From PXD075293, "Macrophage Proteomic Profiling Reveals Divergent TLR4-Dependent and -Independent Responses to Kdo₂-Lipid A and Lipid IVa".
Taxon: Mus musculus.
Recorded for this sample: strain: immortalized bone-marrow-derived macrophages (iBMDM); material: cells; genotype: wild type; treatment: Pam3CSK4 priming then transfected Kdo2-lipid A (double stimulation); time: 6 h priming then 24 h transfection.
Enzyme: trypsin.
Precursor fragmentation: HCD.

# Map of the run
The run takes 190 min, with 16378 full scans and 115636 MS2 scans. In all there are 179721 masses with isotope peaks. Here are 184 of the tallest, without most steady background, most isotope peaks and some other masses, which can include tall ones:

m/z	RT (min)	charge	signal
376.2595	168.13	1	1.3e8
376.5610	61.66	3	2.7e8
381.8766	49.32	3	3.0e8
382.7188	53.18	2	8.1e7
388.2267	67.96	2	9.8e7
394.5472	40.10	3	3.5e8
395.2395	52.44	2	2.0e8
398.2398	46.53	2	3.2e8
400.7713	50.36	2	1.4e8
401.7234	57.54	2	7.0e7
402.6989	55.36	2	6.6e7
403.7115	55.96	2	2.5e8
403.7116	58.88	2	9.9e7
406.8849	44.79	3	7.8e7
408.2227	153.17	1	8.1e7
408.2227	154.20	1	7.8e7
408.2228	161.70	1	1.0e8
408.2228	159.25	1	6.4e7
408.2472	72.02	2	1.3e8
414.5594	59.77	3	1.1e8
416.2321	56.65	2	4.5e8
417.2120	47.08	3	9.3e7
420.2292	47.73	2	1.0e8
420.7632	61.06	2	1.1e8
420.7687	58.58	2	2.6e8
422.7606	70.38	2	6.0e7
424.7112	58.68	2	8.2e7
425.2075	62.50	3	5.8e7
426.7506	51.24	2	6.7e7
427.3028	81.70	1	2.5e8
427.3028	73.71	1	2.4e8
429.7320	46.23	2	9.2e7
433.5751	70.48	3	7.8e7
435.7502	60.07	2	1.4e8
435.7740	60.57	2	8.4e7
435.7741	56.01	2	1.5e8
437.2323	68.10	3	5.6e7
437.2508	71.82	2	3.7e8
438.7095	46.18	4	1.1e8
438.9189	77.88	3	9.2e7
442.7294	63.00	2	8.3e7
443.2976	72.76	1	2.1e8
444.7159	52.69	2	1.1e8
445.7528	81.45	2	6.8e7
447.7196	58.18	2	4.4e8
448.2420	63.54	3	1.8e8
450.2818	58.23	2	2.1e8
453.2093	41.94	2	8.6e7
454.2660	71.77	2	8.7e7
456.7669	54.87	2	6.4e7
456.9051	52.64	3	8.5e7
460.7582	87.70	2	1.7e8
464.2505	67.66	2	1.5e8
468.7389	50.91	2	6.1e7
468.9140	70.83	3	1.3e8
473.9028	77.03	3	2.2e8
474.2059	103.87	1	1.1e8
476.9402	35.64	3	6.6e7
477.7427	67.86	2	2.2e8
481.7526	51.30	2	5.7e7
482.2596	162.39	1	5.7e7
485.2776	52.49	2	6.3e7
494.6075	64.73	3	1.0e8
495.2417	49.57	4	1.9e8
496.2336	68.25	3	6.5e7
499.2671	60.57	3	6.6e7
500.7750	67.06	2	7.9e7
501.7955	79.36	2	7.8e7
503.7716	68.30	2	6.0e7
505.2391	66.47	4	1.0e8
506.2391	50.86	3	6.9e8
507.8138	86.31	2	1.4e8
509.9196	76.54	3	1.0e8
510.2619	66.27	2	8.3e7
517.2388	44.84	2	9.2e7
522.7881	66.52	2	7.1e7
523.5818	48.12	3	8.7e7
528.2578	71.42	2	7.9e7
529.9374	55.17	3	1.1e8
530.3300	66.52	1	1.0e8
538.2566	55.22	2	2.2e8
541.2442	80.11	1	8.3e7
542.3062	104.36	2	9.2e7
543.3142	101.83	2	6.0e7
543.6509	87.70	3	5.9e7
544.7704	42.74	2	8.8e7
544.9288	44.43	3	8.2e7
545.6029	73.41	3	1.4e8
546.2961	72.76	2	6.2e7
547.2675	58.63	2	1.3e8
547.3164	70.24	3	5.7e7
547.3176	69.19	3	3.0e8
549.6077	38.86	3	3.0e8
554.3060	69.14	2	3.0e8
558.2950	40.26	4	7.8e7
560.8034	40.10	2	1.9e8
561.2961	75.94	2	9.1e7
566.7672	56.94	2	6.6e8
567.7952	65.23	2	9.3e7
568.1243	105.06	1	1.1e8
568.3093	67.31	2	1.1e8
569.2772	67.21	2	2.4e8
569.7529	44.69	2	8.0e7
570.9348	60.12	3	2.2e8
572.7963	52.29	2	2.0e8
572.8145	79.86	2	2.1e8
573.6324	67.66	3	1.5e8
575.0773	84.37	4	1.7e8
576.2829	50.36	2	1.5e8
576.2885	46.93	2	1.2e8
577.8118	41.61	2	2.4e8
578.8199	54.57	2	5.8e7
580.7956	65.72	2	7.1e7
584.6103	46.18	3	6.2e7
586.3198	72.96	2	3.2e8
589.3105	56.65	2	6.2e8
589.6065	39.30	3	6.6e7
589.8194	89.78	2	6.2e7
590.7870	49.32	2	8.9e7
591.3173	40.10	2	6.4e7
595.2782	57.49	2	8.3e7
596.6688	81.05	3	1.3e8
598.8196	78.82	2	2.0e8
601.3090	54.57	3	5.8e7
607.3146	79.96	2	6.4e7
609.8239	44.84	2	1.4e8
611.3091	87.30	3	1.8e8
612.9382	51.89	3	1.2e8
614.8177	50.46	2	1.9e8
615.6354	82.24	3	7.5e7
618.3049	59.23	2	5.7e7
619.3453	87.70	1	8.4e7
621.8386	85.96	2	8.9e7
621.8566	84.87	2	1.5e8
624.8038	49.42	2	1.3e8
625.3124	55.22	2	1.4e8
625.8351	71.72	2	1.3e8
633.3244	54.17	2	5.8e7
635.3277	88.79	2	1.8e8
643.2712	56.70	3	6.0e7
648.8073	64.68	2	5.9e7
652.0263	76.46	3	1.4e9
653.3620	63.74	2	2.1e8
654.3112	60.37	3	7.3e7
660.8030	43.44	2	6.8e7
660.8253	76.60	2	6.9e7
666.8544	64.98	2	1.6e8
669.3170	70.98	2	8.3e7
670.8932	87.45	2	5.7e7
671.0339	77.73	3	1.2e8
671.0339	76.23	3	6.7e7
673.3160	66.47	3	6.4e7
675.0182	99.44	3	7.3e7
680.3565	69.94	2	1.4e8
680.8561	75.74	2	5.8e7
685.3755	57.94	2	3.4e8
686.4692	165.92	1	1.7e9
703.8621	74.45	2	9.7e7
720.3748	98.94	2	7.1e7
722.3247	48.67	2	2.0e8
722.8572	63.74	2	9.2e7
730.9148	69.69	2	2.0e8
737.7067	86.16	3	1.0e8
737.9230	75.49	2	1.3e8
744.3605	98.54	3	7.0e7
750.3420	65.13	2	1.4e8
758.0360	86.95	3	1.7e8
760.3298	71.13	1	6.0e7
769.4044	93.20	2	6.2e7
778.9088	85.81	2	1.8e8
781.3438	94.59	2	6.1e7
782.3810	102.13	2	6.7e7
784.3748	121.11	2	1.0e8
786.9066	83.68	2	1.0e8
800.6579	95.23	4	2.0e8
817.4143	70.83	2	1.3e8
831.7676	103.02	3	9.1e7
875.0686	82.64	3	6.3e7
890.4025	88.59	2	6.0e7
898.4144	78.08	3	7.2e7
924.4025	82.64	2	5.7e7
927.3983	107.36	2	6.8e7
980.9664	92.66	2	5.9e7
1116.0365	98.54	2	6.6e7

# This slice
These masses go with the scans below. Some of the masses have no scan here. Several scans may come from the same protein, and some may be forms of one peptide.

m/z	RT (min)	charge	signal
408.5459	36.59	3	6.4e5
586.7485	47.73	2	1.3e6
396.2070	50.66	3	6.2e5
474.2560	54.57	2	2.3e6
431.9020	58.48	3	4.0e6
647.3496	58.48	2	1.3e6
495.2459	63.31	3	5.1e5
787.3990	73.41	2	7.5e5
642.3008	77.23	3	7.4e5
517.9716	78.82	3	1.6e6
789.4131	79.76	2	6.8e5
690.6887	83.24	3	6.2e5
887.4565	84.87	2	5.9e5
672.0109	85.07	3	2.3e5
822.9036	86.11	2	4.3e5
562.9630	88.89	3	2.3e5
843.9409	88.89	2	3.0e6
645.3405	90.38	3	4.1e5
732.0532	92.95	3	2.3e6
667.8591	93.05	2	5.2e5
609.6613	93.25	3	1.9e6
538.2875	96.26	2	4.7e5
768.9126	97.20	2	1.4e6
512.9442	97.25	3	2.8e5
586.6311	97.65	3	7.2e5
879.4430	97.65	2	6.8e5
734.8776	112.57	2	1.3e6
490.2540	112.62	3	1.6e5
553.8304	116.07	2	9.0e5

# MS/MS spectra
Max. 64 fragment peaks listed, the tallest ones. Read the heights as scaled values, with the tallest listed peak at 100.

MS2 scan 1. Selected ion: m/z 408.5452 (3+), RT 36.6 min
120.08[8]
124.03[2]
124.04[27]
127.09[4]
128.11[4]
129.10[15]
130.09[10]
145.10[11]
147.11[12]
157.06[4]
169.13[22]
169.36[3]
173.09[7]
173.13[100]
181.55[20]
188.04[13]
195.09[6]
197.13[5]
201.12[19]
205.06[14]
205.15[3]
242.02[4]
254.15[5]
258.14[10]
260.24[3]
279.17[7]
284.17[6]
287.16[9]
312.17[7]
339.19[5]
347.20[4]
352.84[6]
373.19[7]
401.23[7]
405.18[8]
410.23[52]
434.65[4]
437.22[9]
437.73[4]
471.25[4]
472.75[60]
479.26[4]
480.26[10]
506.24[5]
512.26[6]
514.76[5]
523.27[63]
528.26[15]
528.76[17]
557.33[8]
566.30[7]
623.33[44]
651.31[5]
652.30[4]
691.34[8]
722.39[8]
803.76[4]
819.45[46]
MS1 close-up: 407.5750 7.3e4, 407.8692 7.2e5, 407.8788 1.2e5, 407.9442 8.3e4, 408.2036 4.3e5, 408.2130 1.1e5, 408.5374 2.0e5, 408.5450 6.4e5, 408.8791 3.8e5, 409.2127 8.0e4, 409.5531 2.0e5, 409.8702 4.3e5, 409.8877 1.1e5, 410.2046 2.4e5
Annotation: 147.11 is y1 | 284.17 is y2 | 566.30 is y5 | 623.33 is y6 | 312.17 is y6++ | 722.39 is y7 | 819.45 is y8 | 410.23 is y8++ | 512.26 is y10++ | 201.12 is b2 | 258.14 is b3 | 405.18 is b4 | 129.10 is y1-H2O | 130.09 is y1-NH3 | 173.13 is a2 | 169.13 is internal-PV-CO | 197.13 is internal-PV | 205.06 is internal-GM[Oxidation] | 254.15 is internal-PVG
Suggested sequence: SLGM[Oxidation]PVGPNAHK, confident, 99%
From: Splicing factor 3B subunit 2 (Sf3b2, Q3UJB0)

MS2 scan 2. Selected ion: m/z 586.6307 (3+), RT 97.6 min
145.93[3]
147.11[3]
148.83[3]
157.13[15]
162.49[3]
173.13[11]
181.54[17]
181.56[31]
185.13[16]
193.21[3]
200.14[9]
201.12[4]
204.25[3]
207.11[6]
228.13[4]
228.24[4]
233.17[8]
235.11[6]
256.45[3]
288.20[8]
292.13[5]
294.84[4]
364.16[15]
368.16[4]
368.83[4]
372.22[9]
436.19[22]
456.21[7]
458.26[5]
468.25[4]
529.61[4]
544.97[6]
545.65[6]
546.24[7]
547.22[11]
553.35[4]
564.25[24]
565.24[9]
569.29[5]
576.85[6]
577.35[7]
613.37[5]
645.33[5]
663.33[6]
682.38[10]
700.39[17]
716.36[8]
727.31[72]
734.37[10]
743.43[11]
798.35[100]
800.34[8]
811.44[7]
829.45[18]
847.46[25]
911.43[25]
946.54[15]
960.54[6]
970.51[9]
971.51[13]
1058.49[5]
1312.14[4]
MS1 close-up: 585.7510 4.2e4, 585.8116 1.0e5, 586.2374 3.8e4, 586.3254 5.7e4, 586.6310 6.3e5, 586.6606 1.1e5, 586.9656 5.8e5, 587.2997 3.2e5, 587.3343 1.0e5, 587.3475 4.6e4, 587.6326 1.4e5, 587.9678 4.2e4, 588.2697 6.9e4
Annotation: 147.11 is y1 | 436.19 is y3 | 564.25 is y4 | 727.31 is y5 | 364.16 is y5++ | 798.35 is y6 | 911.43 is y7 | 1058.49 is y8 | 185.13 is b2 | 700.39 is b7 | 847.46 is b8 | 960.54 is b9 | 546.24 is y4-H2O | 547.22 is y4-NH3 | 682.38 is b7-H2O | 829.45 is b8-H2O | 157.13 is a2 | 207.11 is internal-AY-CO | 235.11 is internal-AY | 292.13 is internal-YQ
Suggested sequence: LALTTAEFLAYQC[Carbamidomethyl]EK, confident, 99%
From: V-type proton ATPase subunit B, brain isoform (Atp6v1b2, P62814) (or a close relative)

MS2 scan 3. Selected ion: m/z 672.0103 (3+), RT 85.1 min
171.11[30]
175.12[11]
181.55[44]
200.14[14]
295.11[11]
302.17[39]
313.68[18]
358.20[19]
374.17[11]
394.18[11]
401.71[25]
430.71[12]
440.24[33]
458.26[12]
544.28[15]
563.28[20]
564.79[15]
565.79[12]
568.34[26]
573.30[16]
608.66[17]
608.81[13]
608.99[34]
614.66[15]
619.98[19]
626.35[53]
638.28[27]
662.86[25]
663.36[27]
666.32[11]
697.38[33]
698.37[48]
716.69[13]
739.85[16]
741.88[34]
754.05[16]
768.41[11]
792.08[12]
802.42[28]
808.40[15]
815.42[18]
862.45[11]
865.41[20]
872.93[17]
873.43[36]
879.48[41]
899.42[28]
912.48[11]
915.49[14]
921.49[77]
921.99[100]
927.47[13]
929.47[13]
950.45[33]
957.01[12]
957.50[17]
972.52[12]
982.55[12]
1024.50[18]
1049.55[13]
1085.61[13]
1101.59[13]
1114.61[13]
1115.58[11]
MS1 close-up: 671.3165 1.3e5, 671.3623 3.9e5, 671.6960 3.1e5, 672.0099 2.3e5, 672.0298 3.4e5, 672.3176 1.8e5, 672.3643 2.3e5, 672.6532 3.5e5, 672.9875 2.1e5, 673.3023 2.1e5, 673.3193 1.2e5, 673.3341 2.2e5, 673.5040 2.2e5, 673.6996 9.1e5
Annotation: 175.12 is y1 | 879.48 is y8 | 440.24 is y8++ | 698.37 is y13++ | 741.88 is y14++ | 815.42 is y15++ | 872.93 is y16++ | 929.47 is y17++ | 619.98 is y17+++ | 862.45 is y8-NH3 | 873.43 is y16++ isotope
Suggested sequence: VGLN[Deamidated]FSPGQSFPASQAHLR, probable, 90%
From: Alpha-2-macroglobulin (A2M, Q7SIH1, Bos taurus), a common contaminant

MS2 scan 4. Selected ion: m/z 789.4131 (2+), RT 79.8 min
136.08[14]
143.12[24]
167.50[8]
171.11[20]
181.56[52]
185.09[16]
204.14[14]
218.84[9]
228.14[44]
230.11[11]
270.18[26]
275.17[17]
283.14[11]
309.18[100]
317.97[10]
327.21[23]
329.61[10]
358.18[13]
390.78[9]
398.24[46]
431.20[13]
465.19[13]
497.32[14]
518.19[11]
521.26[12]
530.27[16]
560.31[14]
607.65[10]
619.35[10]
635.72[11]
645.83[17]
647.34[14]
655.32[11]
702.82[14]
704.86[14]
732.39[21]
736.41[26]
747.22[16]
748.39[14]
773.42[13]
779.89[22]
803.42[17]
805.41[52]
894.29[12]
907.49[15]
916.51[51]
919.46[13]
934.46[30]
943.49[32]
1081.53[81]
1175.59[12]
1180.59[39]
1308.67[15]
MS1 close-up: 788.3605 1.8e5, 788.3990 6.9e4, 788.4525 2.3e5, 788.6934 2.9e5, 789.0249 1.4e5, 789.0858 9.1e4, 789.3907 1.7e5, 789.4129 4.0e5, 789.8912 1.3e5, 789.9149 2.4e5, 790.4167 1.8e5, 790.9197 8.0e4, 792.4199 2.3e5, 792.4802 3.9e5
Annotation: none
Suggested sequence: no confident match

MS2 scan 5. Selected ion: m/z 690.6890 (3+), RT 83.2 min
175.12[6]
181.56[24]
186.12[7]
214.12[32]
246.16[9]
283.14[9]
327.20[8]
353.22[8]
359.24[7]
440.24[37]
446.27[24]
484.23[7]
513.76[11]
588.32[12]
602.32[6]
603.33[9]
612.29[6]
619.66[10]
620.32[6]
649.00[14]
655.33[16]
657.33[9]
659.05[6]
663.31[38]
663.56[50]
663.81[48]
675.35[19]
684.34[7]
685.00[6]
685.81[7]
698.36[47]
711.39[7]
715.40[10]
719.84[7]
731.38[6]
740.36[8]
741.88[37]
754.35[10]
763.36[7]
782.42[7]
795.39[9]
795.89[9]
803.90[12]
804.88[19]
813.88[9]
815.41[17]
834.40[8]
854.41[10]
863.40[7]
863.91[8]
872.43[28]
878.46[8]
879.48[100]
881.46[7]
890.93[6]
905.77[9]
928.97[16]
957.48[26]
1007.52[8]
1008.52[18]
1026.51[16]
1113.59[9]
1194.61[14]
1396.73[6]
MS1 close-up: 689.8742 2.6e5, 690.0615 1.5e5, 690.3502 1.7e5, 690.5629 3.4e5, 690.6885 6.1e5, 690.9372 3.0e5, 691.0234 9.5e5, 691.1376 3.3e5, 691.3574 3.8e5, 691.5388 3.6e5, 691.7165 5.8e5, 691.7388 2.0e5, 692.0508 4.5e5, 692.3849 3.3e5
Against scan 3, the neutral mass is about 56.04 Da heavier. The peaks in common include that scan's y1, y8, y8++, y13++, y14++ and y15++.
Annotation: 175.12 is y1 | 711.39 is y6 | 782.42 is y7 | 879.48 is y8 | 440.24 is y8++ | 1113.59 is y10 | 698.36 is y13++ | 741.88 is y14++ | 815.41 is y15++ | 872.43 is y16++ | 928.97 is y17++ | 214.12 is b2 | 327.20 is b3 | 588.32 is b5 | 675.35 is b6 | 957.48 is b9 | 863.91 is y16-NH3++ | 657.33 is b6-H2O | 1026.51 is b10-H2O | 186.12 is a2 | 283.14 is internal-PGQ
Suggested sequence: [Carbamidomethyl]-VGLNFSPGQSFPASQAHLR, possible, 60%
From: Alpha-2-macroglobulin (A2M, Q7SIH1, Bos taurus), a common contaminant, if the peptide is right

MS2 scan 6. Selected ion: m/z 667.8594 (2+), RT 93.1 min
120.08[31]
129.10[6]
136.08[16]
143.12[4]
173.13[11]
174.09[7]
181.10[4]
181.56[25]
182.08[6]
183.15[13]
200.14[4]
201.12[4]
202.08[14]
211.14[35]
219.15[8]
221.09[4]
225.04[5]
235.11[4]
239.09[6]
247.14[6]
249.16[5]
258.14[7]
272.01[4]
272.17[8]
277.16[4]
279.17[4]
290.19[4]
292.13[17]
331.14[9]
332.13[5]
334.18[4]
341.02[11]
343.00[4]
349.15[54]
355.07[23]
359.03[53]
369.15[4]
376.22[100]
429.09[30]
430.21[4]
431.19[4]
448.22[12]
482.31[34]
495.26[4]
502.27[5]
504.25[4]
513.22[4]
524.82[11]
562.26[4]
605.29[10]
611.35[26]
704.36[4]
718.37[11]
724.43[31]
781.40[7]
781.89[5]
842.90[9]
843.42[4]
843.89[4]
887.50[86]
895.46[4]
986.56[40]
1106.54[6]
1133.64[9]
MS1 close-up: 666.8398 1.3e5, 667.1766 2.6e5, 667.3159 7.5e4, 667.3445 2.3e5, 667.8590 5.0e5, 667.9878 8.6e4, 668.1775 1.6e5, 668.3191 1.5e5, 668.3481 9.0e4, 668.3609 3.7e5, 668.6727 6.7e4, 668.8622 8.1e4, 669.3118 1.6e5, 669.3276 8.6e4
Annotation: 272.17 is y2 | 482.31 is y4 | 611.35 is y5 | 724.43 is y6 | 887.50 is y7 | 986.56 is y8 | 1133.64 is y9 | 202.08 is b2 | 349.15 is b3 | 448.22 is b4 | 331.14 is b3-H2O | 332.13 is b3-NH3 | 430.21 is b4-H2O | 431.19 is b4-NH3 | 174.09 is a2 | 183.15 is internal-PL-CO | 211.14 is internal-PL | 219.15 is internal-FV-CO | 235.11 is internal-SF | 247.14 is internal-FV | 249.16 is internal-YL-CO | 277.16 is internal-YL | 376.22 is internal-VYL | 120.08 is Imm-F | 136.08 is Imm-Y
Suggested sequence: NSFVYLEPLPR, confident, 99%
From: Alpha-2-macroglobulin (A2M, Q7SIH1, Bos taurus), a common contaminant

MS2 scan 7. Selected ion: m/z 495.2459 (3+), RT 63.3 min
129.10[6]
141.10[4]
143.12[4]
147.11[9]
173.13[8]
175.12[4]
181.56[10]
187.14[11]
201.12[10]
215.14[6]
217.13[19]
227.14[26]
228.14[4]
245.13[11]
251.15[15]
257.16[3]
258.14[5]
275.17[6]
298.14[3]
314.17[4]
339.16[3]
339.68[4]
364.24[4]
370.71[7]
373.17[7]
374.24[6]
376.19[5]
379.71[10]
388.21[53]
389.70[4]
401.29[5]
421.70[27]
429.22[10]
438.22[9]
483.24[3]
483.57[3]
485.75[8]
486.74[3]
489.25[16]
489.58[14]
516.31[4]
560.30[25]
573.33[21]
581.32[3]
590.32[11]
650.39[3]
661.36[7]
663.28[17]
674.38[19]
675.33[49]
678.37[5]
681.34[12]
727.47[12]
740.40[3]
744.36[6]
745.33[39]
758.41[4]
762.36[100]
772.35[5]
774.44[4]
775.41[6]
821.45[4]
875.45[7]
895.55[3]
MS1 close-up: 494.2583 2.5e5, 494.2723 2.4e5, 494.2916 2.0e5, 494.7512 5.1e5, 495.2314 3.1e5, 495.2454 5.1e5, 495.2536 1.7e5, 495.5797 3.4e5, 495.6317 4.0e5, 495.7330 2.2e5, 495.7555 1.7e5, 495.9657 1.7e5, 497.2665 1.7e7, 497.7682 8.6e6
Annotation: 175.12 is y1 | 401.29 is y3 | 516.31 is y4 | 573.33 is y5 | 674.38 is y6 | 821.45 is y7 | 663.28 is b5 | 489.58 is precursor-NH3+++
Suggested sequence: KTSC[Carbamidomethyl]E[Carbamidomethyl]FTGDILR, unlikely, 25%; else K[Carbamidomethyl]TSC[Carbamidomethyl]EFTGDILR, unlikely, 5%
From: V-type proton ATPase subunit B, brain isoform (Atp6v1b2, P62814), if the peptide is right

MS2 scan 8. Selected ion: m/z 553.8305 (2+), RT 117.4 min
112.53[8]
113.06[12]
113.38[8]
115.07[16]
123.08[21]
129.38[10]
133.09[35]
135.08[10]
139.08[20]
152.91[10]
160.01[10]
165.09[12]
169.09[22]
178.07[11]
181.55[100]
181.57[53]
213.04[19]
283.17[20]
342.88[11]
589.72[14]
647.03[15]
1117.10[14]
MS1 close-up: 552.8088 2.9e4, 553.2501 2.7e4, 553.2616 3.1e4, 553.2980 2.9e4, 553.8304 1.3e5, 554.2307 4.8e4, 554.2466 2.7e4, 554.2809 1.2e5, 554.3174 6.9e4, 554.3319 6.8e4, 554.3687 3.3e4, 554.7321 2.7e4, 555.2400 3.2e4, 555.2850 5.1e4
Annotation: none
Suggested sequence: none found

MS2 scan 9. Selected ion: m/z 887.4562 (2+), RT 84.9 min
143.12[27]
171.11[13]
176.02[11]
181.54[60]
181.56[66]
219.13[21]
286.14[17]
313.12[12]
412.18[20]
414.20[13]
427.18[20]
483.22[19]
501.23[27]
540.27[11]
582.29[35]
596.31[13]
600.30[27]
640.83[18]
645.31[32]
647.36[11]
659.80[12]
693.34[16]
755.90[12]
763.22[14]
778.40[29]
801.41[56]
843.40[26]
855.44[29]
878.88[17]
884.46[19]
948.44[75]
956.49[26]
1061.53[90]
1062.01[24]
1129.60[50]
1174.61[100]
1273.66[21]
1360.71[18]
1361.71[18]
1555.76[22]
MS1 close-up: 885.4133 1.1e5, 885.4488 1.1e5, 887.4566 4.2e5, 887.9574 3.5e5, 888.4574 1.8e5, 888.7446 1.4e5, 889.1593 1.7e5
Annotation: 219.13 is y2 | 645.31 is y6 | 801.41 is y7 | 948.44 is y8 | 1061.53 is y9 | 1174.61 is y10 | 1273.66 is y11 | 1360.71 is y12 | 171.11 is b2 | 286.14 is b3 | 414.20 is b4 | 501.23 is b5 | 600.30 is b6 | 1129.60 is b10 | 1555.76 is b14 | 778.40 is b14++ | 483.22 is b5-H2O | 582.29 is b6-H2O | 956.49 is b9-NH3 | 143.12 is a2 | 427.18 is internal-PEAE | 1361.71 is y12 isotope
Suggested sequence: AVDQSVLLM[Oxidation]RPEAELS, confident, 99%
From: Alpha-2-macroglobulin (A2M, Q7SIH1, Bos taurus), a common contaminant

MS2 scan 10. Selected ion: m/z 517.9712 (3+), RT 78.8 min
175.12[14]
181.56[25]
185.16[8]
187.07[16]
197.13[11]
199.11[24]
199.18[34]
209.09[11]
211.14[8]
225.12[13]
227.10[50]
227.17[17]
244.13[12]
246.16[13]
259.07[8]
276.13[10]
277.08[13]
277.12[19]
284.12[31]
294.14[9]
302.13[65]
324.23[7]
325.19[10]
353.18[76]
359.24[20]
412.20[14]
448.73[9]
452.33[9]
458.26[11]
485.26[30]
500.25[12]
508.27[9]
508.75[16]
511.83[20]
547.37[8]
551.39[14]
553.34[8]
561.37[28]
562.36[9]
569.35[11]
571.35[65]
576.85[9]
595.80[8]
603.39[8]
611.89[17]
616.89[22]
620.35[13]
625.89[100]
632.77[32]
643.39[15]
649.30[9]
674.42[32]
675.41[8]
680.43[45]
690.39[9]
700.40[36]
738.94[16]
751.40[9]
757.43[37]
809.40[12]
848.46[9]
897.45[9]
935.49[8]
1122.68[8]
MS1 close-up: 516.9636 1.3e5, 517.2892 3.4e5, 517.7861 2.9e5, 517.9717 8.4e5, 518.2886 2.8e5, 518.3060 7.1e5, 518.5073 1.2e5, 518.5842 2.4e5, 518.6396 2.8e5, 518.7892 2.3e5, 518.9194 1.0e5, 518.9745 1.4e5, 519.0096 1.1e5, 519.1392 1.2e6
Annotation: 302.13 is y3 | 244.13 is b2 | 458.26 is b4 | 571.35 is b5 | 511.83 is b9++ | 561.37 is b10++ | 625.89 is b11++ | 674.42 is b12++ | 738.94 is b13++ | 187.07 is y2-H2O | 284.12 is y3-H2O | 227.10 is b2-NH3 | 553.34 is b5-H2O | 616.89 is b11-H2O++ | 324.23 is internal-PLL | 452.33 is internal-IIKP
Suggested sequence: KDTIIKPLLVEPEG, confident, 99%
From: Alpha-2-macroglobulin (A2M, Q7SIH1, Bos taurus), a common contaminant

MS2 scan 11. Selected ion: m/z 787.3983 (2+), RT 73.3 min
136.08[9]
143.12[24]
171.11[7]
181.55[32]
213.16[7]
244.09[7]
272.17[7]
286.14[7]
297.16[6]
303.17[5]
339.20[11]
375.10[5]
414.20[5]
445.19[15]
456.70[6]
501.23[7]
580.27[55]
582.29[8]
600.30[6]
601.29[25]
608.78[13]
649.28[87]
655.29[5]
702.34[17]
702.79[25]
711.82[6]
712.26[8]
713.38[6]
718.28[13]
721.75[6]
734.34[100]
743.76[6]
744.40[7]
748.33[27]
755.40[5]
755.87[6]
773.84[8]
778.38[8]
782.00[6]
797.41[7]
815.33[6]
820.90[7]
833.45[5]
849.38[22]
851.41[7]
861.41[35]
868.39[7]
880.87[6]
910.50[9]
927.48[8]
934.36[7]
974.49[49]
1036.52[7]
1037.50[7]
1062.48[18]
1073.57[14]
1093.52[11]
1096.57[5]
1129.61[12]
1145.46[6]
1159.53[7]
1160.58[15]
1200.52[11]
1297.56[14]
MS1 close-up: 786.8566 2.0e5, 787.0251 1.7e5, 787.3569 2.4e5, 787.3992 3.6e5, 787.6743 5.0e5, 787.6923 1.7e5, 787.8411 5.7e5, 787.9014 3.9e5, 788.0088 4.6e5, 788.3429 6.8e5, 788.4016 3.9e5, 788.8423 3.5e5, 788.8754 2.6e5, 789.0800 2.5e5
Compared with scan 9, the neutral mass is about 200.12 Da lighter. The peaks in common include scan 9's b2, b3, b4, b5, b6 and b10. Moved by the same mass: that scan's y6 to 445.19 (y4 here), y7 to 601.29 (y5 here), y8 to 748.33 (y6 here), y9 to 861.41 (y7 here), y10 to 974.49 (y8 here).
Annotation: 445.19 is y4 | 601.29 is y5 | 748.33 is y6 | 861.41 is y7 | 974.49 is y8 | 1073.57 is y9 | 702.34 is y12++ | 171.11 is b2 | 286.14 is b3 | 414.20 is b4 | 501.23 is b5 | 600.30 is b6 | 713.38 is b7 | 1129.61 is b10 | 797.41 is y7-CH4SO | 910.50 is y8-CH4SO | 582.29 is b6-H2O | 143.12 is a2 | 755.40 is precursor-CH4SO++ | 778.38 is precursor-H2O++
Suggested sequence: AVDQSVLLM[Oxidation]RPEAE, confident, 99%
From: Alpha-2-macroglobulin (A2M, Q7SIH1, Bos taurus), a common contaminant

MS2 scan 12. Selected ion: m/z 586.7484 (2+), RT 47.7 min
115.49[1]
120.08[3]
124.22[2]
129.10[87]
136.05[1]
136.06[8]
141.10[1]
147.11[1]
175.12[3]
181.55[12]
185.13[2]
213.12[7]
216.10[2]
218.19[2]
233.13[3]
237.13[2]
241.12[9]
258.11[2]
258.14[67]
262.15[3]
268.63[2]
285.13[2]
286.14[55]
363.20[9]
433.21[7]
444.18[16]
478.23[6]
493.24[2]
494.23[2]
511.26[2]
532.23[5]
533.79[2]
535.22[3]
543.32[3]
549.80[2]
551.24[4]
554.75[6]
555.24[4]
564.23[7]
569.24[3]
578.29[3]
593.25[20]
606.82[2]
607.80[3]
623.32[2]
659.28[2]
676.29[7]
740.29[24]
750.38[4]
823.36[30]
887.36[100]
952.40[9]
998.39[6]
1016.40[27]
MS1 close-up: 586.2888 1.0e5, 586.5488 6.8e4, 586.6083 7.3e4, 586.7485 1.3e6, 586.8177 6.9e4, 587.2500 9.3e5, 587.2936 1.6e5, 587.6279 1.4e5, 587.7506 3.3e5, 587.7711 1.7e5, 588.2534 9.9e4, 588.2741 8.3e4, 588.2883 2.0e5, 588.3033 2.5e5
Annotation: 175.12 is y1 | 262.15 is y2 | 363.20 is y3 | 478.23 is y4 | 593.25 is y5 | 740.29 is y6 | 887.36 is y7 | 444.18 is y7++ | 1016.40 is y8 | 286.14 is b2 | 433.21 is b3 | 676.29 is y6-CH4SO | 823.36 is y7-CH4SO | 952.40 is y8-CH4SO | 129.10 is a1 | 258.14 is a2 | 554.75 is precursor-CH4SO++ | 120.08 is Imm-F
Suggested sequence: [Carbamidomethyl]-VEFM[Oxidation]DDTSR, likely, 80%
From: Small ribosomal subunit protein eS28 (Rps28, P62858), if the peptide is right

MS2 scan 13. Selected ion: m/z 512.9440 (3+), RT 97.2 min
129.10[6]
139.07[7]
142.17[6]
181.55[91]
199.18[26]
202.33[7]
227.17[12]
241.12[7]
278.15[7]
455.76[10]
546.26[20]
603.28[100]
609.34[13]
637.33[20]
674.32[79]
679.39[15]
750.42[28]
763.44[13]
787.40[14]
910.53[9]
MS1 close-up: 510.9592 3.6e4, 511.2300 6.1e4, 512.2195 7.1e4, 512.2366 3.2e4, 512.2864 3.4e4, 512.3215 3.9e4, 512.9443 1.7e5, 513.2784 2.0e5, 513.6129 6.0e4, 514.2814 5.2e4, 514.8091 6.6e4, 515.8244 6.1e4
Annotation: 546.26 is y4 | 603.28 is y5 | 674.32 is y6 | 787.40 is y7 | 227.17 is b2 | 679.39 is b6 | 750.42 is b7 | 199.18 is a2
Suggested sequence: LLAYAFALAGNQER, probable, 90%
From: Alpha-2-macroglobulin (A2M, Q7SIH1, Bos taurus), a common contaminant

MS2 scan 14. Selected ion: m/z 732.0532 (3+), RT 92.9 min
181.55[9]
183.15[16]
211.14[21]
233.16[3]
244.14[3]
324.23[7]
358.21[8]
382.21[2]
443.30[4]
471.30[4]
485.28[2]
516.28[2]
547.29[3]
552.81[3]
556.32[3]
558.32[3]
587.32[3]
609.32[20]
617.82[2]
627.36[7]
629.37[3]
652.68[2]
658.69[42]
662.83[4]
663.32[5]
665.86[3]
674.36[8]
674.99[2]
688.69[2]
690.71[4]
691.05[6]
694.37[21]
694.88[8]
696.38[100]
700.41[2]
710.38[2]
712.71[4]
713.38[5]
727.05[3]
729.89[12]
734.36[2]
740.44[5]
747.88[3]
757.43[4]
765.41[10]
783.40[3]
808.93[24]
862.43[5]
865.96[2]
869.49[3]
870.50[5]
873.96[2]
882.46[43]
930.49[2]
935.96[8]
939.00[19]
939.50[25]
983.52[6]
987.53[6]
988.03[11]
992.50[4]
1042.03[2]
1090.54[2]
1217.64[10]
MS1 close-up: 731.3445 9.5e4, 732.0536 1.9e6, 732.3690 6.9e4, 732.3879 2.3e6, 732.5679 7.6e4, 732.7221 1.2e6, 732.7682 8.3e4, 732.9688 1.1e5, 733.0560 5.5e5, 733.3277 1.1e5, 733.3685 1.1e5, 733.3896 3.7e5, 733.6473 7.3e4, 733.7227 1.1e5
Annotation: none
Suggested sequence: none found

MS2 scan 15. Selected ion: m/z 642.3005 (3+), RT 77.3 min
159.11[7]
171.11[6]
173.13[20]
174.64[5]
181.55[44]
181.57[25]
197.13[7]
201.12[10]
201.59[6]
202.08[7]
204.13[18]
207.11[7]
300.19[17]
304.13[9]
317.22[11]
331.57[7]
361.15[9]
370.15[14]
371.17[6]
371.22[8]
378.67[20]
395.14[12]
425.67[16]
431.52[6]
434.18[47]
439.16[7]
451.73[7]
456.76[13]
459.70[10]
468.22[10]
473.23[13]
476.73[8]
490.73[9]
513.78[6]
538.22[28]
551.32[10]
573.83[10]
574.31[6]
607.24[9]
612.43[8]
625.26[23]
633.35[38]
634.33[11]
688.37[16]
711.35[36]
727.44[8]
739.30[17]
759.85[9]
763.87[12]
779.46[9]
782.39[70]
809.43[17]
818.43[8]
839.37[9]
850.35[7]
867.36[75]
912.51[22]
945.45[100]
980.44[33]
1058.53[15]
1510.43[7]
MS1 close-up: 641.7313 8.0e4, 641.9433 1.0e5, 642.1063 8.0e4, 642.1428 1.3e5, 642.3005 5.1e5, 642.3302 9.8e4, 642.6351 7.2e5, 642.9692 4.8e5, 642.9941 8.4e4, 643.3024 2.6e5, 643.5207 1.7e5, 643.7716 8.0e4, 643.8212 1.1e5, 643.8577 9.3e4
Annotation: 204.13 is y2 | 317.22 is y3 | 159.11 is y3++ | 551.32 is y5 | 711.35 is y6 | 782.39 is y7 | 945.45 is y8 | 473.23 is y8++ | 1058.53 is y9 | 439.16 is b4 | 538.22 is b5 | 625.26 is b6 | 739.30 is b7 | 370.15 is b7++ | 867.36 is b8 | 434.18 is b8++ | 980.44 is b9 | 490.73 is b9++ | 300.19 is y3-NH3 | 371.22 is y4-NH3 | 607.24 is b6-H2O | 304.13 is b6-H2O++ | 361.15 is b7-H2O++ | 425.67 is b8-NH3++ | 171.11 is internal-IG | 202.08 is internal-SN | 395.14 is internal-YAC[Carbamidomethyl]
Suggested sequence: DHADVSNQLYAC[Carbamidomethyl]YAIGK, confident, 99%
From: V-type proton ATPase subunit B, brain isoform (Atp6v1b2, P62814)

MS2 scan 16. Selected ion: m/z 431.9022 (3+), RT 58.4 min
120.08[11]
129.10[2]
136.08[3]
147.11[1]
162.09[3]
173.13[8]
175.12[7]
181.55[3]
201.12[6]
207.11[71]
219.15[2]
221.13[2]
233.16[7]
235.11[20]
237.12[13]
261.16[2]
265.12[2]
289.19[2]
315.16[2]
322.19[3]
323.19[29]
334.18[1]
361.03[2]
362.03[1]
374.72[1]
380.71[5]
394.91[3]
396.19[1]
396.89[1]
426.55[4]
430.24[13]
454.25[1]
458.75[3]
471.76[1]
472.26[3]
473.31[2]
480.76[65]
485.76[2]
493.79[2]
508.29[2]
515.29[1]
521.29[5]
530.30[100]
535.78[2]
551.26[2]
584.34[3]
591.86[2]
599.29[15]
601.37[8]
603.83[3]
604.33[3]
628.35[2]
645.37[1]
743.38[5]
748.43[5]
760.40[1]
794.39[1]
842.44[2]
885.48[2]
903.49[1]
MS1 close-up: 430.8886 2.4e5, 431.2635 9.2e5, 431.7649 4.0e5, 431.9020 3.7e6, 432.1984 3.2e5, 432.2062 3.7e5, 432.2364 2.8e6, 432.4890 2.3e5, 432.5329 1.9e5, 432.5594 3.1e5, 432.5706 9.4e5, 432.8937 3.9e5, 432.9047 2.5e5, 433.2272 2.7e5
Annotation: 175.12 is y1 | 645.37 is y5 | 323.19 is y5++ | 760.40 is y6 | 380.71 is y6++ | 430.24 is y7++ | 480.76 is y8++ | 530.30 is y9++ | 603.83 is y10++ | 235.11 is b2 | 334.18 is b3 | 628.35 is y5-NH3 | 743.38 is y6-NH3 | 842.44 is y7-NH3 | 471.76 is y8-H2O++ | 521.29 is y9-H2O++ | 207.11 is a2 | 173.13 is internal-VT-CO | 201.12 is internal-VT | 120.08 is Imm-F
Suggested sequence: SFVTVDSNLRR, confident, 99%
From: Alpha-2-macroglobulin (A2M, Q7SIH1, Bos taurus), a common contaminant

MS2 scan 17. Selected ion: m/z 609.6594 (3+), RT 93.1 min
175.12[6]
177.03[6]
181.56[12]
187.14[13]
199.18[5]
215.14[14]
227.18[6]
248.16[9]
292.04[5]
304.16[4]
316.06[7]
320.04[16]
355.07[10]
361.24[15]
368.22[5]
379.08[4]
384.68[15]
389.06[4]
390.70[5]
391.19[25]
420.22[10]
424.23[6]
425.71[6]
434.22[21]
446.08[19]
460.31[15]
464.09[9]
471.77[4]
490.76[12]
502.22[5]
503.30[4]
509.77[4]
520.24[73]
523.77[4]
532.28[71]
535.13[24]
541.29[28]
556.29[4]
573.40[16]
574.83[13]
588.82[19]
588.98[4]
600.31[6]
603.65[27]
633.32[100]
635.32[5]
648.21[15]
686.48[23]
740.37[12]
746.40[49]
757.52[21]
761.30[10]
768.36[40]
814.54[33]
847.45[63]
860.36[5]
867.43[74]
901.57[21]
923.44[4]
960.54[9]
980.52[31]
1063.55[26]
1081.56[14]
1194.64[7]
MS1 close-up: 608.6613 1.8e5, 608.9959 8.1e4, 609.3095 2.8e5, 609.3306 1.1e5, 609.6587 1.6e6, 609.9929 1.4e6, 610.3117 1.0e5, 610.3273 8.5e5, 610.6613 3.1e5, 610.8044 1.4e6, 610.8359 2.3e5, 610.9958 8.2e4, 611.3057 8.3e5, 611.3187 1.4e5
Annotation: 175.12 is y1 | 304.16 is y2 | 391.19 is y3 | 520.24 is y4 | 633.32 is y5 | 746.40 is y6 | 847.45 is y7 | 424.23 is y7++ | 960.54 is y8 | 768.36 is b7 | 384.68 is b7++ | 867.43 is b8 | 434.22 is b8++ | 980.52 is b9 | 490.76 is b9++ | 1081.56 is b10 | 541.29 is b10++ | 1194.64 is b11 | 502.22 is y4-H2O | 471.77 is y8-H2O++ | 425.71 is b8-NH3++ | 1063.55 is b10-H2O | 532.28 is b10-H2O++ | 588.82 is b11-H2O++ | 740.37 is a7 | 603.65 is precursor-H2O+++ | 187.14 is internal-LT-CO | 199.18 is internal-LL-CO | 215.14 is internal-LT | 227.18 is internal-LL
Suggested sequence: [Carbamidomethyl]-GPVREGDVLTLLESER, unlikely, 25%; else GPVRE[Carbamidomethyl]GDVLTLLESER, unlikely, 20%; else GPVREGD[Carbamidomethyl]VLTLLESER, unlikely, 15%
From: Small ribosomal subunit protein eS28 (Rps28, P62858), if the peptide is right

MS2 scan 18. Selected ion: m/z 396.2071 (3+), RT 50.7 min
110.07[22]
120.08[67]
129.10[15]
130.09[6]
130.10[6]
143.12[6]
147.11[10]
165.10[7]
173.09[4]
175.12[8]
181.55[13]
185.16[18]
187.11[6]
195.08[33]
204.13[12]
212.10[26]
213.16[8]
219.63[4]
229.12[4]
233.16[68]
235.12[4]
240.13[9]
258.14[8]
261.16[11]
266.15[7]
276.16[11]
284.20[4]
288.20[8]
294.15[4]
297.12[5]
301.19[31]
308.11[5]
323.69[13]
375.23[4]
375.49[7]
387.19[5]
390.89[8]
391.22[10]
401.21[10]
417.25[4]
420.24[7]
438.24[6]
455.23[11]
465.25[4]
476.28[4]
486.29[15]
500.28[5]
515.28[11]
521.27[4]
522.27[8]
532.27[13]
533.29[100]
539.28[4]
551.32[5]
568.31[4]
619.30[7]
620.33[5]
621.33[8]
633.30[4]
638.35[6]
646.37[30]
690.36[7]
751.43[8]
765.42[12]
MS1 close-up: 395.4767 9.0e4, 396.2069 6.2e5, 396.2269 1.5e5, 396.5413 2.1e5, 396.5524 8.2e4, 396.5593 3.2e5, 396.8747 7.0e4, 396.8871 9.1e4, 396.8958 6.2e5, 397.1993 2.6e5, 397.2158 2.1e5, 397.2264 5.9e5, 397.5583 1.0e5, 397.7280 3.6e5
Annotation: 175.12 is y1 | 288.20 is y2 | 417.25 is y3 | 532.27 is y4 | 619.30 is y5 | 455.23 is b4 | 568.31 is b5 | 266.15 is b3-NH3
Suggested sequence: KPGD[Carbamidomethyl]LSDELR, unlikely, 35%
From: Splicing factor 3B subunit 2 (Sf3b2, Q3UJB0), if the peptide is right

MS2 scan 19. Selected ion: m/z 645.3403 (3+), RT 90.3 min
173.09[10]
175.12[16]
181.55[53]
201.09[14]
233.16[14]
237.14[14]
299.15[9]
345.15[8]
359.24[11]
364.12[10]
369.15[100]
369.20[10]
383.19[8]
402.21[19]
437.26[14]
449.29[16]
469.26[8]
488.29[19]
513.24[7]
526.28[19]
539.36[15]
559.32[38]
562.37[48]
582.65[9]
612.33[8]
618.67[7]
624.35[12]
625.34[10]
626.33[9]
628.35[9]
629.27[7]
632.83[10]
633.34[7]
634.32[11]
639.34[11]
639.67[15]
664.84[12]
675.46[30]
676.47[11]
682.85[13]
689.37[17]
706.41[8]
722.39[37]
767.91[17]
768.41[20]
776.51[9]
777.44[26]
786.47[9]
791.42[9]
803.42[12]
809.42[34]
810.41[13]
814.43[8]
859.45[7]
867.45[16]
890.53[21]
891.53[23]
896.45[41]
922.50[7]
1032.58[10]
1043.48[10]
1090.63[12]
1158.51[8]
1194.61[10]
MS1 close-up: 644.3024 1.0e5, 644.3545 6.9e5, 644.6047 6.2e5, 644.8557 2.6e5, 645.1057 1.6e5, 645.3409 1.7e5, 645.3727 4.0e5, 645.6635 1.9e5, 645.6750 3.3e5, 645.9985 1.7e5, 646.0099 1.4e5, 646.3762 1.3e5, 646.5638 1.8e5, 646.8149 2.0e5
Annotation: 175.12 is y1 | 359.24 is y3 | 488.29 is y4 | 559.32 is y5 | 722.39 is y6 | 809.42 is y7 | 896.45 is y8 | 1043.48 is y9 | 1158.51 is y10 | 237.14 is b2 | 449.29 is b4 | 562.37 is b5 | 675.46 is b6 | 776.51 is b7 | 891.53 is b8 | 791.42 is y7-H2O | 513.24 is y9-H2O++ | 437.26 is b8-H2O++ | 1194.61 is b11-H2O | 639.34 is precursor-H2O+++ | 639.67 is precursor-NH3+++ | 364.12 is internal-TDM[Oxidation]
Suggested sequence: HVLVILTDM[Oxidation]SSYAEALR, confident, 99%
From: V-type proton ATPase subunit B, brain isoform (Atp6v1b2, P62814) (or a close relative)

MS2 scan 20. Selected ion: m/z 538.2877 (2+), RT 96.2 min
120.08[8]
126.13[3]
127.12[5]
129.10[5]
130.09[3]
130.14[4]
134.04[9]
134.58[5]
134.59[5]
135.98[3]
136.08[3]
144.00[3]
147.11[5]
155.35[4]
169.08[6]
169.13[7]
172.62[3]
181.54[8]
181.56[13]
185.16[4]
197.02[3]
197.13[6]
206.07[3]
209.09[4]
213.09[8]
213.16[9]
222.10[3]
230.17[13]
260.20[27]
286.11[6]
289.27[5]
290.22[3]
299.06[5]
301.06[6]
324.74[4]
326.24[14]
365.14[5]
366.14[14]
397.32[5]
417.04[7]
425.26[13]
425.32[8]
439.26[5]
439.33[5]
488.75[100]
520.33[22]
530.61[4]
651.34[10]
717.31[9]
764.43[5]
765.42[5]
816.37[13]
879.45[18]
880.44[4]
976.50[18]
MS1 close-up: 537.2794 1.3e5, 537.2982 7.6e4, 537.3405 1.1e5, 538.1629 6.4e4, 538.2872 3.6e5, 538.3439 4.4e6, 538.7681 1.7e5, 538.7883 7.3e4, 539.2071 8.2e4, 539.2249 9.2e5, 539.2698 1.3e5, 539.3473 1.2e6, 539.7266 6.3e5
Annotation: 147.11 is y1 | 260.20 is y2 | 651.34 is y5 | 764.43 is y6 | 879.45 is y7 | 976.50 is y8 | 488.75 is y8++ | 197.13 is b2 | 816.37 is b7 | 129.10 is y1-H2O | 130.09 is y1-NH3 | 169.13 is a2 | 213.09 is internal-PD | 717.31 is internal-PDLFED | 120.08 is Imm-F
Suggested sequence: VPDLFEDLK, confident, 99%
From: Interleukin-1 alpha (Il1a, P01582)

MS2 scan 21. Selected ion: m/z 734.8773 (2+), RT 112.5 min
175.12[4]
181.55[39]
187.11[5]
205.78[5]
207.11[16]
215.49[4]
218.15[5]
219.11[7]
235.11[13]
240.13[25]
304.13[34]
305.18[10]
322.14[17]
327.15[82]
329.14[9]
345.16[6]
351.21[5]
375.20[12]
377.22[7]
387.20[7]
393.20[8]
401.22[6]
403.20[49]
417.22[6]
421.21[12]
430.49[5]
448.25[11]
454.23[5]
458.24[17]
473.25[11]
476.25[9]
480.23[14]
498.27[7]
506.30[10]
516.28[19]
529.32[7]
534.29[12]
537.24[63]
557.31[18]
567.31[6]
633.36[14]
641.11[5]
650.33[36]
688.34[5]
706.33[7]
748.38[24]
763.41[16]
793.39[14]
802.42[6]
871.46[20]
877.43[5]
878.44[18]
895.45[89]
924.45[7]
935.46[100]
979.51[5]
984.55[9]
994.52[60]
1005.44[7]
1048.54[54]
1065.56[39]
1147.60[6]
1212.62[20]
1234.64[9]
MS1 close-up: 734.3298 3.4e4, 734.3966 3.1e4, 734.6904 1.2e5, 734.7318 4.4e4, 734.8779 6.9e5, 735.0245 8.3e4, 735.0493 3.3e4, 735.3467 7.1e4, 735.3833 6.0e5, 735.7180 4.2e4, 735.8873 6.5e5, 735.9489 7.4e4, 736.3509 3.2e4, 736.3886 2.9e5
Annotation: 175.12 is y1 | 480.23 is y4 | 537.24 is y5 | 650.33 is y6 | 763.41 is y7 | 878.44 is y8 | 935.46 is y9 | 1048.54 is y10 | 1234.64 is y12 | 235.11 is b2 | 322.14 is b3 | 421.21 is b4 | 534.29 is b5 | 706.33 is b7 | 1147.60 is b12 | 473.25 is y5-CH4SO | 871.46 is y9-CH4SO | 984.55 is y10-CH4SO | 304.13 is b3-H2O | 403.20 is b4-H2O | 516.28 is b5-H2O | 207.11 is a2 | 506.30 is a5 | 187.11 is internal-SV
Suggested sequence: SFSVLGDILGSAM[Oxidation]R, confident, 99%
From: Alpha-2-macroglobulin (A2M, Q7SIH1, Bos taurus), a common contaminant

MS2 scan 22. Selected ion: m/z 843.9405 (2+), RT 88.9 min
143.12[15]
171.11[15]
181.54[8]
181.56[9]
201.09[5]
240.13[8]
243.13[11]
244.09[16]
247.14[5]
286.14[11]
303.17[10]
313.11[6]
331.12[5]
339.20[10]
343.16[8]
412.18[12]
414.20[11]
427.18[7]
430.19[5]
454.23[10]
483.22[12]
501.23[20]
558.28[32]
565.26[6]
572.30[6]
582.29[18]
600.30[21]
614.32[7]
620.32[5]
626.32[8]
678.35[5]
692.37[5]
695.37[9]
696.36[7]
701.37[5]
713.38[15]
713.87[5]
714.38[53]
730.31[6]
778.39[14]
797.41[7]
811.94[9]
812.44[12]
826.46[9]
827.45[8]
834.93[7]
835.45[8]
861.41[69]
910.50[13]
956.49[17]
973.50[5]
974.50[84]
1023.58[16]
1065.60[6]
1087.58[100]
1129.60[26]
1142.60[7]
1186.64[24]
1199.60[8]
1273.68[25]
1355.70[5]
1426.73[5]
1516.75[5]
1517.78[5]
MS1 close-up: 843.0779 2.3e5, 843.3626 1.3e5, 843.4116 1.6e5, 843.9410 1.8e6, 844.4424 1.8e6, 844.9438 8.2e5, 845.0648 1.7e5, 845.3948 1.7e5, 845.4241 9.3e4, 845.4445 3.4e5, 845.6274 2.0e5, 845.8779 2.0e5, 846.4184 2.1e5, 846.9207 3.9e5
Compared with scan 9, this peptide measures about 87.03 Da lighter. Recurring here: that scan's b2, b3, b4, b5, b6, b10 and b14++. Shifted by that mass: scan 9's y6 to 558.28 (y5 here), y7 to 714.38 (y6 here), y8 to 861.41 (y7 here), y9 to 974.50 (y8 here), y10 to 1087.58 (y9 here).
Annotation: 558.28 is y5 | 714.38 is y6 | 861.41 is y7 | 974.50 is y8 | 1087.58 is y9 | 1186.64 is y10 | 1273.68 is y11 | 701.37 is y12++ | 171.11 is b2 | 286.14 is b3 | 414.20 is b4 | 501.23 is b5 | 600.30 is b6 | 713.38 is b7 | 973.50 is b9 | 1129.60 is b10 | 1355.70 is b12 | 678.35 is b12++ | 1426.73 is b13 | 713.87 is b13++ | 778.39 is b14++ | 243.13 is y2-H2O | 797.41 is y7-CH4SO | 910.50 is y8-CH4SO | 1023.58 is y9-CH4SO | 692.37 is y12-H2O++ | 483.22 is b5-H2O | 582.29 is b6-H2O | 695.37 is b7-H2O | 696.36 is b7-NH3 | 1065.60 is b10-CH4SO | 143.12 is a2 | 572.30 is a6 | 811.94 is precursor-CH4SO++ | 834.93 is precursor-H2O++ | 201.09 is internal-EA | 244.09 is internal-DQ | 313.11 is internal-DQS-H2O | 331.12 is internal-DQS | 343.16 is internal-VDQ | 427.18 is internal-PEAE | 430.19 is internal-VDQS | 812.44 is precursor-CH4SO++ isotope
Suggested sequence: AVDQSVLLM[Oxidation]RPEAEL, confident, 99%
From: Alpha-2-macroglobulin (A2M, Q7SIH1, Bos taurus), a common contaminant

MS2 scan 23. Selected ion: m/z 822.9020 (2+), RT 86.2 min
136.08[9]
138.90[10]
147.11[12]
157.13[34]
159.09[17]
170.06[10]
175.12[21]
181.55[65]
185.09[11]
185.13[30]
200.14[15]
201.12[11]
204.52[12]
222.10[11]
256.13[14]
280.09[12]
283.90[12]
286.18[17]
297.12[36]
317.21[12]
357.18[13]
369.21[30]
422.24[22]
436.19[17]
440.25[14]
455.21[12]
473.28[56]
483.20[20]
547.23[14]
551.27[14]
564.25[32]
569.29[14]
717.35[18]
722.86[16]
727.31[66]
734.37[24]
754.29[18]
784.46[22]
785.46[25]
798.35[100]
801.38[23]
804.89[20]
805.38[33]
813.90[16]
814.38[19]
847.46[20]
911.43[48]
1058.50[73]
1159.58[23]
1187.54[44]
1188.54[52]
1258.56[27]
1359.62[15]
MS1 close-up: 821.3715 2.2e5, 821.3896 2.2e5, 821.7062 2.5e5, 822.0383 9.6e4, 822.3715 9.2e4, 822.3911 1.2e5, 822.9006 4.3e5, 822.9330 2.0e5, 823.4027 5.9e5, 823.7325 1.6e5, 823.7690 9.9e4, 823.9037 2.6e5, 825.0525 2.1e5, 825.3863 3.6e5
Relative to scan 2, this peptide measures about 113.08 Da lighter. Shared peaks include that scan's y1, y3, y4, y5, y6, y7 and y8. Shifted by that mass: that scan's b8 to 734.37 (b7 here), b9 to 847.46 (b8 here).
Annotation: 147.11 is y1 | 436.19 is y3 | 564.25 is y4 | 727.31 is y5 | 798.35 is y6 | 911.43 is y7 | 1058.50 is y8 | 1187.54 is y9 | 1258.56 is y10 | 1359.62 is y11 | 185.13 is b2 | 286.18 is b3 | 734.37 is b7 | 847.46 is b8 | 547.23 is y4-NH3 | 369.21 is b4-H2O | 440.25 is b5-H2O | 569.29 is b6-H2O | 157.13 is a2 | 813.90 is precursor-H2O++ | 814.38 is precursor-NH3++ | 136.08 is Imm-Y | 1188.54 is y9 isotope
Suggested sequence: ALTTAEFLAYQC[Carbamidomethyl]EK, confident, 99%
From: V-type proton ATPase subunit B, brain isoform (Atp6v1b2, P62814) (or a close relative)

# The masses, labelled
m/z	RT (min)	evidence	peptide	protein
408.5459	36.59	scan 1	SLGM[Oxidation]PVGPNAHK	Sf3b2
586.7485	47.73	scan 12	[Carbamidomethyl]-VEFM[Oxidation]DDTSR (uncertain)	Rps28, if the peptide is right
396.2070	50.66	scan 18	KPGD[Carbamidomethyl]LSDELR (only a guess)	Sf3b2, if the peptide is right
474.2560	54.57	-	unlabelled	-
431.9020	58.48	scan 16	SFVTVDSNLRR	A2M of Bos taurus, a contaminant
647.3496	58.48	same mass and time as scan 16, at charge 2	SFVTVDSNLRR	A2M of Bos taurus, a contaminant
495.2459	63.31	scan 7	KTSC[Carbamidomethyl]E[Carbamidomethyl]FTGDILR (only a guess)	Atp6v1b2, if the peptide is right
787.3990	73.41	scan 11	AVDQSVLLM[Oxidation]RPEAE	A2M of Bos taurus, a contaminant
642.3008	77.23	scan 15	DHADVSNQLYAC[Carbamidomethyl]YAIGK	Atp6v1b2
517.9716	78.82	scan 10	KDTIIKPLLVEPEG	A2M of Bos taurus, a contaminant
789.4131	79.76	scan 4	unlabelled	-
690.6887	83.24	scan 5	[Carbamidomethyl]-VGLNFSPGQSFPASQAHLR (uncertain)	A2M of Bos taurus, a contaminant, if the peptide is right
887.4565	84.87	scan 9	AVDQSVLLM[Oxidation]RPEAELS	A2M of Bos taurus, a contaminant
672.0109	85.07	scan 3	VGLN[Deamidated]FSPGQSFPASQAHLR	A2M of Bos taurus, a contaminant
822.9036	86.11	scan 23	ALTTAEFLAYQC[Carbamidomethyl]EK	Atp6v1b2 (or a close relative)
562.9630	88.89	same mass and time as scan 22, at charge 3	AVDQSVLLM[Oxidation]RPEAEL	A2M of Bos taurus, a contaminant
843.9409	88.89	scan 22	AVDQSVLLM[Oxidation]RPEAEL	A2M of Bos taurus, a contaminant
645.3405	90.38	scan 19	HVLVILTDM[Oxidation]SSYAEALR	Atp6v1b2 (or a close relative)
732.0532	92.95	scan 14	unlabelled	-
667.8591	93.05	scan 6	NSFVYLEPLPR	A2M of Bos taurus, a contaminant
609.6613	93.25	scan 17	[Carbamidomethyl]-GPVREGDVLTLLESER (only a guess)	Rps28, if the peptide is right
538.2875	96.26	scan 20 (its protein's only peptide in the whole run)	VPDLFEDLK	Il1a (rests on one peptide)
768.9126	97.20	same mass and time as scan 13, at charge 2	LLAYAFALAGNQER	A2M of Bos taurus, a contaminant
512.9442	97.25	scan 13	LLAYAFALAGNQER	A2M of Bos taurus, a contaminant
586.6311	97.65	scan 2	LALTTAEFLAYQC[Carbamidomethyl]EK	Atp6v1b2 (or a close relative)
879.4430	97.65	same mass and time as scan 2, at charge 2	LALTTAEFLAYQC[Carbamidomethyl]EK	Atp6v1b2 (or a close relative)
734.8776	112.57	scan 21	SFSVLGDILGSAM[Oxidation]R	A2M of Bos taurus, a contaminant
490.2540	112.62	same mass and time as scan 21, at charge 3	SFSVLGDILGSAM[Oxidation]R	A2M of Bos taurus, a contaminant
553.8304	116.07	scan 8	unlabelled	-

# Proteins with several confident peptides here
- Scans 2, 15, 19 and 23: 4 peptides of V-type proton ATPase subunit B, brain isoform (Atp6v1b2, P62814). These scans cover residues 277-308 and 414-430 of its 511 residues. 3 of the peptides could also come from a close relative. Scan 7 may belong here too.
- Scans 3, 6, 9, 10, 11, 13, 16, 21 and 22: 9 peptides of Alpha-2-macroglobulin (A2M, Q7SIH1, Bos taurus), a common contaminant. These scans cover residues 351-361, 456-466, 568-586, 599-614, 897-910, 984-997 and 1186-1199 of its 1510 residues. Scan 5 may belong here too.